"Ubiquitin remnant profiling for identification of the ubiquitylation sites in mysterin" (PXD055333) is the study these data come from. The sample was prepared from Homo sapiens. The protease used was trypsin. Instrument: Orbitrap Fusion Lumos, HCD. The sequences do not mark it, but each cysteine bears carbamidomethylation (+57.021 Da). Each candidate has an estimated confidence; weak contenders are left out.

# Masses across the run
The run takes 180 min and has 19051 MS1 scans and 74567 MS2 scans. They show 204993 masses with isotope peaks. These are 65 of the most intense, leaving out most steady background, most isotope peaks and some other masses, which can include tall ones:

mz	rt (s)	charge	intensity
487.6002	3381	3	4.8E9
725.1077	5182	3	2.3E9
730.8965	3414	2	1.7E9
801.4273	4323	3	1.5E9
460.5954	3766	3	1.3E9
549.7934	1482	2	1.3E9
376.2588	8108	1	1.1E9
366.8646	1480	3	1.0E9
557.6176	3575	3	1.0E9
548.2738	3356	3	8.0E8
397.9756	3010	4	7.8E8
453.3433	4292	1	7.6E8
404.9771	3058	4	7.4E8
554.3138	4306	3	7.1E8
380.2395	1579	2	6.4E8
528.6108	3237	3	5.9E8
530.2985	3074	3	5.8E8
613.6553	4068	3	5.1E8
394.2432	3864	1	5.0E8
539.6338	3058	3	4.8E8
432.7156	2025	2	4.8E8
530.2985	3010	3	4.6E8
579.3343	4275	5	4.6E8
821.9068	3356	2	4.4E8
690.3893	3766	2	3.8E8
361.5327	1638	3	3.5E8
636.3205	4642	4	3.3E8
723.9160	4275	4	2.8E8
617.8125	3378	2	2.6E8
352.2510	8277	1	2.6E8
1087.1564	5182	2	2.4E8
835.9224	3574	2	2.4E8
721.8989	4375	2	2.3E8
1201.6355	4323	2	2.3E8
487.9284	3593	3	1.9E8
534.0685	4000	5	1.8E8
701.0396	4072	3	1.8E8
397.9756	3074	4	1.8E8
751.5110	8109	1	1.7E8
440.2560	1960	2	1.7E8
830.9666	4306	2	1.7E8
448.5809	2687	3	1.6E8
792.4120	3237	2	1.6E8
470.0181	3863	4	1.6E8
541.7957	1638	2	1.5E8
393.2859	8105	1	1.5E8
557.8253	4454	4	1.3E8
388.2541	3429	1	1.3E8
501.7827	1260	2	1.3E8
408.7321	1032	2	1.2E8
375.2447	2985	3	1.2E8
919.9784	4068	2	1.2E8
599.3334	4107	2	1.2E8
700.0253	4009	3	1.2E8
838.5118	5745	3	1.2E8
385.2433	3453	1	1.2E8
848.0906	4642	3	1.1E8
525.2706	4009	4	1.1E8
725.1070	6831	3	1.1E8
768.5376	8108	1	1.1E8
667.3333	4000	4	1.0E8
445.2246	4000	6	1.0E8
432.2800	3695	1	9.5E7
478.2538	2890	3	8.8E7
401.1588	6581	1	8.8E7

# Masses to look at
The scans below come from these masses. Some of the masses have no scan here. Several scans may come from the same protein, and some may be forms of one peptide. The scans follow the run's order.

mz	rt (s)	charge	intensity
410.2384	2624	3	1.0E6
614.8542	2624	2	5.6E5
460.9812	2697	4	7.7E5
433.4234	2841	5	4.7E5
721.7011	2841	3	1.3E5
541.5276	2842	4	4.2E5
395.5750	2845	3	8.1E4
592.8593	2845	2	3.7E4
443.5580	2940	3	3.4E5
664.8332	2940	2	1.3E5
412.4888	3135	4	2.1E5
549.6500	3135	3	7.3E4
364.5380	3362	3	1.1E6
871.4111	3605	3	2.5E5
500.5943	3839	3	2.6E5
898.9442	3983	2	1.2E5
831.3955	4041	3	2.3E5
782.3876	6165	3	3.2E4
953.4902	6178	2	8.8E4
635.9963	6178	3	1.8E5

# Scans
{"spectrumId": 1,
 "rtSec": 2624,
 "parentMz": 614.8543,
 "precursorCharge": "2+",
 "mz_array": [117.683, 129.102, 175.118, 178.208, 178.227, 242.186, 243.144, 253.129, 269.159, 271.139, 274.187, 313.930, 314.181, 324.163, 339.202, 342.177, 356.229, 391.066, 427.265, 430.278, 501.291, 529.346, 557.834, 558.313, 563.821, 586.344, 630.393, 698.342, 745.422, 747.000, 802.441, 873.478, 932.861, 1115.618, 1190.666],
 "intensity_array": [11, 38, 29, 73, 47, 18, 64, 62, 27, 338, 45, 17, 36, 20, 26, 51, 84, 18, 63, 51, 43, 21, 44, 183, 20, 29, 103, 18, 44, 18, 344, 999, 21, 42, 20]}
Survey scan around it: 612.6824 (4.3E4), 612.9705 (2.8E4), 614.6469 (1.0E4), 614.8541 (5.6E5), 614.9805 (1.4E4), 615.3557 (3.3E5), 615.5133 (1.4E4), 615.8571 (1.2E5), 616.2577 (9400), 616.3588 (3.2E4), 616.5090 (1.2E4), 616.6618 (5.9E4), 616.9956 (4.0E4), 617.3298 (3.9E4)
ID: LK[GG]AGDTVGVVR
Match confidence: 0.99
Protein: Neuralized-like protein 4 (NEURL4, Q96JN8)
Fragment assignments:
| m/z | ion |
|---|---|
| 175.118 | y1 |
| 274.187 | y2 |
| 430.278 | y4 |
| 529.346 | y5 |
| 630.393 | y6 |
| 745.422 | y7 |
| 802.441 | y8 |
| 873.478 | y9 |
| 1115.618 | y10 |
| 558.313 | y10++ |
| 356.229 | b2 |
| 427.265 | b3 |
| 339.202 | b2-NH3 |
| 314.181 | internal-K[GG]A |

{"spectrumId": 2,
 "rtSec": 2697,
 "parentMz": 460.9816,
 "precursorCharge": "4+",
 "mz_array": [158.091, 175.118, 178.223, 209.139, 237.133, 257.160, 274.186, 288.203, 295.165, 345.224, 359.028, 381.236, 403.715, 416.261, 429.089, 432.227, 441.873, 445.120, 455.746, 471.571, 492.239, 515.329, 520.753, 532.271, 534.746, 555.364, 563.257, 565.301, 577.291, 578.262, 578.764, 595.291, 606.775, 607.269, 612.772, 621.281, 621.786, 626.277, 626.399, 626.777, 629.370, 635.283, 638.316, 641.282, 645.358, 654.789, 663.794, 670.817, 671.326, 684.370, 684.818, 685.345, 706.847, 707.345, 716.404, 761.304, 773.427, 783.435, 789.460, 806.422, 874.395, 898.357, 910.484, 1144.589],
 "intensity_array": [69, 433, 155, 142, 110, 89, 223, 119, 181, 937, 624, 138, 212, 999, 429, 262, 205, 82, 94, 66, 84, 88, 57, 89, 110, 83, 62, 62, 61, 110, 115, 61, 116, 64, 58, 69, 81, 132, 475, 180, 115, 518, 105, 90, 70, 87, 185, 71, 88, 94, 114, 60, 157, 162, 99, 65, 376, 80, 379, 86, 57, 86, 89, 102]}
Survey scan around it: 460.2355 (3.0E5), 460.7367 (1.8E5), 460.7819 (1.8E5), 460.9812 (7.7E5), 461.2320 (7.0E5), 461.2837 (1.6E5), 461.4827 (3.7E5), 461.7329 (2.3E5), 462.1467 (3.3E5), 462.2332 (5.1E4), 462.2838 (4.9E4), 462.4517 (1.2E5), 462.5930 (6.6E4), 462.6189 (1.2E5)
ID: K[GG]WHMAYHGSNVAAVR
Match confidence: 0.99
Protein: Neuralized-like protein 4 (NEURL4, Q96JN8)
Fragment assignments:
| m/z | ion |
|---|---|
| 175.118 | y1 |
| 274.186 | y2 |
| 345.224 | y3 |
| 416.261 | y4 |
| 515.329 | y5 |
| 629.370 | y6 |
| 716.404 | y7 |
| 773.427 | y8 |
| 910.484 | y9 |
| 455.746 | y9++ |
| 1144.589 | y11 |
| 638.316 | y12++ |
| 706.847 | y13++ |
| 471.571 | y13+++ |
| 534.746 | b7++ |
| 563.257 | b8++ |
| 606.775 | b9++ |
| 663.794 | b10++ |
| 158.091 | y1-NH3 |
| 257.160 | y2-NH3 |
| 654.789 | b10-H2O++ |
| 707.345 | y13++ isotope |

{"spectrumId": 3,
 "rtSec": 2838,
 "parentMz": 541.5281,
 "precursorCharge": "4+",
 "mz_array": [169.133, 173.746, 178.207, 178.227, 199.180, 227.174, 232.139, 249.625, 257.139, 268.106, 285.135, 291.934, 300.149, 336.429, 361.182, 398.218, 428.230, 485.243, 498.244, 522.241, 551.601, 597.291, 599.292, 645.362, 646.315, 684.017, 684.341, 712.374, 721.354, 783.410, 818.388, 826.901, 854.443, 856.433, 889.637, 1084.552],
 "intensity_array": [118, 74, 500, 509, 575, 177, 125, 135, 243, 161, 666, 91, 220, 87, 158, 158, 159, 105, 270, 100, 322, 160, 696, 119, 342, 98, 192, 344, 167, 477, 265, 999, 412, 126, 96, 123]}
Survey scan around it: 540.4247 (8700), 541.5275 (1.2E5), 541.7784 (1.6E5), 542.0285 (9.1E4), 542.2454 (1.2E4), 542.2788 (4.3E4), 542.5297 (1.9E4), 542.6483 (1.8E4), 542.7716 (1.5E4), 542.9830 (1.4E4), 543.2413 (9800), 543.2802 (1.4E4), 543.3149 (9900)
ID: LLFHPNCGQK[GG]AAITHEGR
Match confidence: 0.99
Protein: Neuralized-like protein 4 (NEURL4, Q96JN8)
Fragment assignments:
| m/z | ion |
|---|---|
| 232.139 | y2 |
| 361.182 | y3 |
| 498.244 | y4 |
| 249.625 | y4++ |
| 599.292 | y5 |
| 300.149 | y5++ |
| 712.374 | y6 |
| 783.410 | y7 |
| 854.443 | y8 |
| 721.354 | y12++ |
| 826.901 | y14++ |
| 551.601 | y14+++ |
| 597.291 | y15+++ |
| 646.315 | y16+++ |
| 684.017 | y17+++ |
| 227.174 | b2 |
| 818.388 | y14-NH3++ |
| 199.180 | a2 |
| 257.139 | internal-FH-CO |
| 285.135 | internal-FH |
| 398.218 | internal-LFH |

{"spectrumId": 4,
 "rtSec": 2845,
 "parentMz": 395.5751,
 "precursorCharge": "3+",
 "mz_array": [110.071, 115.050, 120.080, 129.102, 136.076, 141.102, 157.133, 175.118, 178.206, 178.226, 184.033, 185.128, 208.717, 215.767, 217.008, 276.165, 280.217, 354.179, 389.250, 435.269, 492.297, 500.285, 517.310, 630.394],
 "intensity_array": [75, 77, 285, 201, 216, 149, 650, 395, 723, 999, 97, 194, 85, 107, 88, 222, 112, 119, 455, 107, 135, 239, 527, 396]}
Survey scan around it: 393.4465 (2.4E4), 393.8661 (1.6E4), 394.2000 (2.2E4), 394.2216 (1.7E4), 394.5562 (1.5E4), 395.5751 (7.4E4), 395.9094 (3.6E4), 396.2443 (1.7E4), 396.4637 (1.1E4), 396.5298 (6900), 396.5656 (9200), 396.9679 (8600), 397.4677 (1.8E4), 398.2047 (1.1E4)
ID: ALQK[GG]LQLTR
Match confidence: 0.99
Protein: Protein GUCD1 (GUCD1, Q96NT3)
Fragment assignments:
| m/z | ion |
|---|---|
| 175.118 | y1 |
| 276.165 | y2 |
| 389.250 | y3 |
| 517.310 | y4 |
| 630.394 | y5 |
| 185.128 | b2 |
| 500.285 | y4-NH3 |
| 157.133 | a2 |

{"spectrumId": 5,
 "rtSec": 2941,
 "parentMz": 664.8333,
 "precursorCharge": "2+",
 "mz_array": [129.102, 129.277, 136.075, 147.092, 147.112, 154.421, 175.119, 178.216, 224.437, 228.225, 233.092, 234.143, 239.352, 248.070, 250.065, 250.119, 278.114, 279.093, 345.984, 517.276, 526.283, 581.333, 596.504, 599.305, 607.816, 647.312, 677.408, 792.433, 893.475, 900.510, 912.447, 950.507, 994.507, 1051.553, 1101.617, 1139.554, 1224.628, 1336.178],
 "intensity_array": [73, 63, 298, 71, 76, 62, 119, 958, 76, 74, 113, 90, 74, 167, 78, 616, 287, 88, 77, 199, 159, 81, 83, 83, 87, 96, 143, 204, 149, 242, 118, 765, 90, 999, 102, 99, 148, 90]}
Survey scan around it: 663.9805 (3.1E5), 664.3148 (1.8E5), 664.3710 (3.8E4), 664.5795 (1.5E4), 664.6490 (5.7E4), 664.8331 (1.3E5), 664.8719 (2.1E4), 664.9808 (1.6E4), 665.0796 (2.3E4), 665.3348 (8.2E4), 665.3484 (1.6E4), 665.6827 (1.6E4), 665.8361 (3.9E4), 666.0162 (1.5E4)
ID: NYTGTDK[GG]FLR
Match confidence: 0.99
Protein: Serine/threonine-protein phosphatase 4 regulatory subunit 2 (PPP4R2, Q9NY27)
Fragment assignments:
| m/z | ion |
|---|---|
| 175.119 | y1 |
| 677.408 | y4 |
| 792.433 | y5 |
| 893.475 | y6 |
| 950.507 | y7 |
| 1051.553 | y8 |
| 526.283 | y8++ |
| 607.816 | y9++ |
| 278.114 | b2 |
| 517.276 | y8-H2O++ |
| 599.305 | y9-NH3++ |
| 250.119 | a2 |
| 136.075 | imm Y |

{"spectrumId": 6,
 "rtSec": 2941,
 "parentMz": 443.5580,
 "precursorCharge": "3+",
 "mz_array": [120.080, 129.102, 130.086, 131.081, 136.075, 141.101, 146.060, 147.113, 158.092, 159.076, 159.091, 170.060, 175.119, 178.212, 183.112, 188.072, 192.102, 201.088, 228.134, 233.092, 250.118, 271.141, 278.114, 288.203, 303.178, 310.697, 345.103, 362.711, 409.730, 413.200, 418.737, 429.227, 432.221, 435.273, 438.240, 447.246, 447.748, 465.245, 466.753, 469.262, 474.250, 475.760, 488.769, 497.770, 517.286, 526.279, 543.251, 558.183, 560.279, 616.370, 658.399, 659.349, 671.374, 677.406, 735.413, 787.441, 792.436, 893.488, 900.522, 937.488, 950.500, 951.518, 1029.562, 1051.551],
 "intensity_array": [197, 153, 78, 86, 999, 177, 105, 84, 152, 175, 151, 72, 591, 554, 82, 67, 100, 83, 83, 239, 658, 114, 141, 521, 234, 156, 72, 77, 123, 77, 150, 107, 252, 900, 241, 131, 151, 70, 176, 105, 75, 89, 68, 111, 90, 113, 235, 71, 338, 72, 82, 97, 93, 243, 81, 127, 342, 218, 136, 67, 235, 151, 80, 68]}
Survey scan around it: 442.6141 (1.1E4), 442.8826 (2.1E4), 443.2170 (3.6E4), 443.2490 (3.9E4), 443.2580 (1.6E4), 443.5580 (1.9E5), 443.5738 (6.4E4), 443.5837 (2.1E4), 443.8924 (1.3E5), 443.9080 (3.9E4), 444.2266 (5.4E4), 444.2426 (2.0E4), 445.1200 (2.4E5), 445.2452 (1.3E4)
Same neutral mass as scan 5, at another charge and at about the same time. The peaks in common include scan 5's b2, y1, y4, y5, y6, y7, y8 and y8++.
ID: NYTGTDK[GG]FLR
Match confidence: 0.99
Protein: Serine/threonine-protein phosphatase 4 regulatory subunit 2 (PPP4R2, Q9NY27)
Fragment assignments:
| m/z | ion |
|---|---|
| 175.119 | y1 |
| 288.203 | y2 |
| 435.273 | y3 |
| 677.406 | y4 |
| 792.436 | y5 |
| 893.488 | y6 |
| 447.246 | y6++ |
| 950.500 | y7 |
| 475.760 | y7++ |
| 1051.551 | y8 |
| 526.279 | y8++ |
| 278.114 | b2 |
| 158.092 | y1-NH3 |
| 438.240 | y6-H2O++ |
| 466.753 | y7-H2O++ |
| 250.118 | a2 |
| 131.081 | internal-TG-CO |
| 159.076 | internal-TG |
| 120.080 | imm F |
| 136.075 | imm Y |

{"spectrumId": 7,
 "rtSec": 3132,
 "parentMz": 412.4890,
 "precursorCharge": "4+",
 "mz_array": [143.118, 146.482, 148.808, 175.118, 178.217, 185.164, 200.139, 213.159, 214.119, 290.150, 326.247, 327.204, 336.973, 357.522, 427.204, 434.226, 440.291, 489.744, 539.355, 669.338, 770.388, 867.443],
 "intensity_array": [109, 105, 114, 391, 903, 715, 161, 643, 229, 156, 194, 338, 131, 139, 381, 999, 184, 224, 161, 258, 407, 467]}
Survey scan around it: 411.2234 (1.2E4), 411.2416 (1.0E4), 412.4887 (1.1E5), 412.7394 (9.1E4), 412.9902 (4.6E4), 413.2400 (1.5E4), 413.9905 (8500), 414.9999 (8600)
ID: LVIVNLQPTK[GG]HDR
Match confidence: 0.99
Protein: NAD-dependent protein deacylase sirtuin-6 (SIRT6, Q8N6T7)
Fragment assignments:
| m/z | ion |
|---|---|
| 175.118 | y1 |
| 290.150 | y2 |
| 427.204 | y3 |
| 669.338 | y4 |
| 770.388 | y5 |
| 867.443 | y6 |
| 434.226 | y6++ |
| 213.159 | b2 |
| 326.247 | b3 |
| 539.355 | b5 |
| 489.744 | y7-NH3++ |
| 185.164 | a2 |
| 214.119 | internal-VN |
| 327.204 | internal-IVN |

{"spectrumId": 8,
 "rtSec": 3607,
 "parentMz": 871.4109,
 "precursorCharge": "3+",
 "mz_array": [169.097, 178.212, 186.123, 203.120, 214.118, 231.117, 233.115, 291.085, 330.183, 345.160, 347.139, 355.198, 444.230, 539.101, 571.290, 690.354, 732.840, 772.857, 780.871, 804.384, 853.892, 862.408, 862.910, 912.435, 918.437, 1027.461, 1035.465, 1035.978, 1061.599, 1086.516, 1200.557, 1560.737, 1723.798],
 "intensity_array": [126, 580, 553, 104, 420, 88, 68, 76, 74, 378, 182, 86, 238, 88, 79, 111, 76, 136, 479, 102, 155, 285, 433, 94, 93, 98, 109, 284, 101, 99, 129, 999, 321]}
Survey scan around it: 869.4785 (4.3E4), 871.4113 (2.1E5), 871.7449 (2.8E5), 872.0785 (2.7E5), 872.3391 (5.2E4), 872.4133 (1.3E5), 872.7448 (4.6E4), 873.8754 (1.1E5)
ID: NVMVVSCVYPSSEK[GG]NNSNSLNR
Match confidence: 0.90
Protein: Serine/threonine-protein phosphatase 4 regulatory subunit 2 (PPP4R2, Q9NY27)
Fragment assignments:
| m/z | ion |
|---|---|
| 690.354 | y6 |
| 918.437 | y8 |
| 1560.737 | y13 |
| 780.871 | y13++ |
| 1723.798 | y14 |
| 862.408 | y14++ |
| 1035.465 | y17++ |
| 214.118 | b2 |
| 345.160 | b3 |
| 444.230 | b4 |
| 853.892 | y14-NH3++ |
| 186.123 | a2 |
| 203.120 | internal-VM-CO |
| 231.117 | internal-VM |
| 330.183 | internal-VMV |
| 347.139 | internal-VSC |
| 862.910 | y14++ isotope |

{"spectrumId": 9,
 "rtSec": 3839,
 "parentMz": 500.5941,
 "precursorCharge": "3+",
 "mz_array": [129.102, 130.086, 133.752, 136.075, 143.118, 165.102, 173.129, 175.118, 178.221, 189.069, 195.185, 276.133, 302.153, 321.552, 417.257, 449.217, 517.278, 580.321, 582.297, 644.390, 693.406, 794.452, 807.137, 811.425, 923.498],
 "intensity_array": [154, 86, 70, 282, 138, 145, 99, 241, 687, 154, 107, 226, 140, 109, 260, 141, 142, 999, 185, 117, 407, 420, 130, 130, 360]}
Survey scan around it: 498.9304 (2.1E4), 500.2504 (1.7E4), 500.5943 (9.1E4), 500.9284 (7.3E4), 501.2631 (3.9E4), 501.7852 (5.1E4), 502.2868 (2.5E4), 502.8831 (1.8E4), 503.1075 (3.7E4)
ID: MGIFQETLYK[GG]R
Match confidence: 0.99
Protein: Nucleotide sugar transporter SLC35B4 (SLC35B4, Q969S0)
Fragment assignments:
| m/z | ion |
|---|---|
| 175.118 | y1 |
| 417.257 | y2 |
| 580.321 | y3 |
| 693.406 | y4 |
| 794.452 | y5 |
| 923.498 | y6 |
| 189.069 | b2 |
| 302.153 | b3 |
| 449.217 | b4 |
| 517.278 | y7-H2O++ |
| 276.133 | internal-FQ |
| 136.075 | imm Y |

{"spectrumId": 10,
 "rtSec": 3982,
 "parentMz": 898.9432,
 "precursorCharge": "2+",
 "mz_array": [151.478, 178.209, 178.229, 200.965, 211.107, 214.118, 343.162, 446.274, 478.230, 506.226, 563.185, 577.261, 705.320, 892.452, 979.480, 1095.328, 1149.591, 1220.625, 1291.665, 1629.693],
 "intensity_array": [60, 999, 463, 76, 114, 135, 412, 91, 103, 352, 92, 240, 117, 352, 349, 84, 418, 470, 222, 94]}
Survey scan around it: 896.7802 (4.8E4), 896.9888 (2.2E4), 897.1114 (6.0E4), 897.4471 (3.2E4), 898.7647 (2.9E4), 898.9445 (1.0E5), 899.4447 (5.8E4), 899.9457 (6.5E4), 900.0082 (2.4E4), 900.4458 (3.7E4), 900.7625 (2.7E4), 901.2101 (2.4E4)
ID: [Acetyl]-SVNYAAGLSPYADK[GG]GK
Match confidence: 0.98
Protein: NAD-dependent protein deacylase sirtuin-6 (SIRT6, Q8N6T7)
Fragment assignments:
| m/z | ion |
|---|---|
| 446.274 | y3 |
| 892.452 | y7 |
| 979.480 | y8 |
| 1149.591 | y10 |
| 1220.625 | y11 |
| 1291.665 | y12 |
| 343.162 | b3 |
| 506.226 | b4 |
| 577.261 | b5 |
| 705.320 | b7 |
| 211.107 | b2-H2O |
| 478.230 | a4 |
| 214.118 | internal-VN |

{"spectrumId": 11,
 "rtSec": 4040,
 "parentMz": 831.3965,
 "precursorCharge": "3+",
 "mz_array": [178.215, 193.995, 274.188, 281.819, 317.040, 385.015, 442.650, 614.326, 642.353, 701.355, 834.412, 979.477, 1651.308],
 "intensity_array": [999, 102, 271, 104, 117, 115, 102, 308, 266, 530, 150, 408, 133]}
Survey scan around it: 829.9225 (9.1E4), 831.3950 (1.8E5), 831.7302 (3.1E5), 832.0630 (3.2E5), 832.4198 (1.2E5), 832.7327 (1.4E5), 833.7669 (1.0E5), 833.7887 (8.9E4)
ID: LSQK[GG]APSLEDGSDAFMSPQDVR
Match confidence: 0.60
Not ruled out: none of these, 0.40
Protein: Large neutral amino acids transporter small subunit 3 (SLC43A1, O75387), if the peptide is right
Fragment assignments:
| m/z | ion |
|---|---|
| 274.188 | y2 |
| 614.326 | y5 |
| 701.355 | y6 |
| 979.477 | y8 |
| 642.353 | b5 |

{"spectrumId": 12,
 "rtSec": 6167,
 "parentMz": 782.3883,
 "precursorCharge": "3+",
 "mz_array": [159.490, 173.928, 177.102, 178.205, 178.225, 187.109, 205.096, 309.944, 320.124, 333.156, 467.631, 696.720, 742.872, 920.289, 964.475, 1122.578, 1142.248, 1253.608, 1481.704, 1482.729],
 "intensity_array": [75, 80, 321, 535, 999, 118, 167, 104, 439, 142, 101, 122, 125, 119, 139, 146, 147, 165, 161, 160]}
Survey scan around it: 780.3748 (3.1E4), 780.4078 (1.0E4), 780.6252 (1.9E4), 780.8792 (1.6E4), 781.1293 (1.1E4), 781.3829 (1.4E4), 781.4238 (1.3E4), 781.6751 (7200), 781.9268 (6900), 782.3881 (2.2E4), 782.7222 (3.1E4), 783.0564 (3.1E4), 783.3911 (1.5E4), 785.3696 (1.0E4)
ID: GFDVFNALDLMENK[GG]TFLEK
Match confidence: 0.80
Not ruled out: GFDVFNALDLMENKTFLEK[GG], 0.10
Protein: Glycylpeptide N-tetradecanoyltransferase 1 (NMT1, P30419) (or a close relative)
Fragment assignments (top candidate):
| m/z | ion |
|---|---|
| 1122.578 | y8 |
| 1253.608 | y9 |
| 1481.704 | y11 |
| 205.096 | b2 |
| 320.124 | b3 |
| 177.102 | a2 |
| 333.156 | internal-FNA |

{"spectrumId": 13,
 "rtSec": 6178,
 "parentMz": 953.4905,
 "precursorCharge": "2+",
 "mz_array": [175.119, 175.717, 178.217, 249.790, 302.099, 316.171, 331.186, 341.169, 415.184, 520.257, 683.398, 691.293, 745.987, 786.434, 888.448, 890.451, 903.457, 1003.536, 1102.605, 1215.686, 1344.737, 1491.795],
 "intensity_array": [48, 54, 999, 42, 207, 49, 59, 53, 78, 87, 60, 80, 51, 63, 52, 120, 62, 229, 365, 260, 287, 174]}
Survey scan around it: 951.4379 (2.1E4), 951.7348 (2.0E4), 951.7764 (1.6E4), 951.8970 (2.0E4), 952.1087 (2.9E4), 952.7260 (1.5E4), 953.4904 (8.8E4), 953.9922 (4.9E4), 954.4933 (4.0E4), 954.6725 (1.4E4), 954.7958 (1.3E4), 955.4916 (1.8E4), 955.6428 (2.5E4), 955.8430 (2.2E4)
ID: DGELFEIVIQK[GG]MVDR
Match confidence: 0.99
Protein: Neuralized-like protein 4 (NEURL4, Q96JN8)
Fragment assignments:
| m/z | ion |
|---|---|
| 175.119 | y1 |
| 520.257 | y4 |
| 890.451 | y6 |
| 1003.536 | y7 |
| 1102.605 | y8 |
| 1215.686 | y9 |
| 1344.737 | y10 |
| 1491.795 | y11 |
| 302.099 | b3 |
| 415.184 | b4 |
| 691.293 | b6 |
| 903.457 | b8 |

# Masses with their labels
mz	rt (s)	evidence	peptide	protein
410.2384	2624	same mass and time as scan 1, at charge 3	LK[GG]AGDTVGVVR	NEURL4
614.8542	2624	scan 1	LK[GG]AGDTVGVVR	NEURL4
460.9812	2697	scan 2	K[GG]WHMAYHGSNVAAVR	NEURL4
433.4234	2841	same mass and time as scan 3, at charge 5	LLFHPNCGQK[GG]AAITHEGR	NEURL4
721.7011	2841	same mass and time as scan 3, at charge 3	LLFHPNCGQK[GG]AAITHEGR	NEURL4
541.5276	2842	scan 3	LLFHPNCGQK[GG]AAITHEGR	NEURL4
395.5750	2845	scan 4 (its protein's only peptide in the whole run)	ALQK[GG]LQLTR	GUCD1 (rests on one peptide)
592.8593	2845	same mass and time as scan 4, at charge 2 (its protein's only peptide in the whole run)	ALQK[GG]LQLTR	GUCD1 (rests on one peptide)
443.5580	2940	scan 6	NYTGTDK[GG]FLR	PPP4R2
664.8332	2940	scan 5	NYTGTDK[GG]FLR	PPP4R2
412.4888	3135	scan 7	LVIVNLQPTK[GG]HDR	SIRT6
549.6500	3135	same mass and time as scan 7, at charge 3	LVIVNLQPTK[GG]HDR	SIRT6
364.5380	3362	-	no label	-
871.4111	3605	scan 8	NVMVVSCVYPSSEK[GG]NNSNSLNR	PPP4R2
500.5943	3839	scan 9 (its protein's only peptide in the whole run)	MGIFQETLYK[GG]R	SLC35B4 (rests on one peptide)
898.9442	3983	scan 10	[Acetyl]-SVNYAAGLSPYADK[GG]GK	SIRT6
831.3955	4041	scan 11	LSQK[GG]APSLEDGSDAFMSPQDVR (uncertain)	SLC43A1, if the peptide is right
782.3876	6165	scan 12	GFDVFNALDLMENK[GG]TFLEK (site uncertain)	NMT1 (or a close relative)
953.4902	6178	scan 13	DGELFEIVIQK[GG]MVDR	NEURL4
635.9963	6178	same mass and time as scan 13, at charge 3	DGELFEIVIQK[GG]MVDR	NEURL4

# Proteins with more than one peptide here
- Scans 1, 2, 3 and 13: 4 peptides of Neuralized-like protein 4 (NEURL4, Q96JN8). These scans cover residues 521-538, 632-642, 758-772 and 1415-1429 of its 1562 residues.
- Scans 5, 6 and 8: 2 peptides of Serine/threonine-protein phosphatase 4 regulatory subunit 2 (PPP4R2, Q9NY27). These scans cover residues 114-123 and 128-149 of its 417 residues.
- Scans 7 and 10: 2 peptides of NAD-dependent protein deacylase sirtuin-6 (SIRT6, Q8N6T7). These scans cover residues 2-17 and 236-248 of its 355 residues.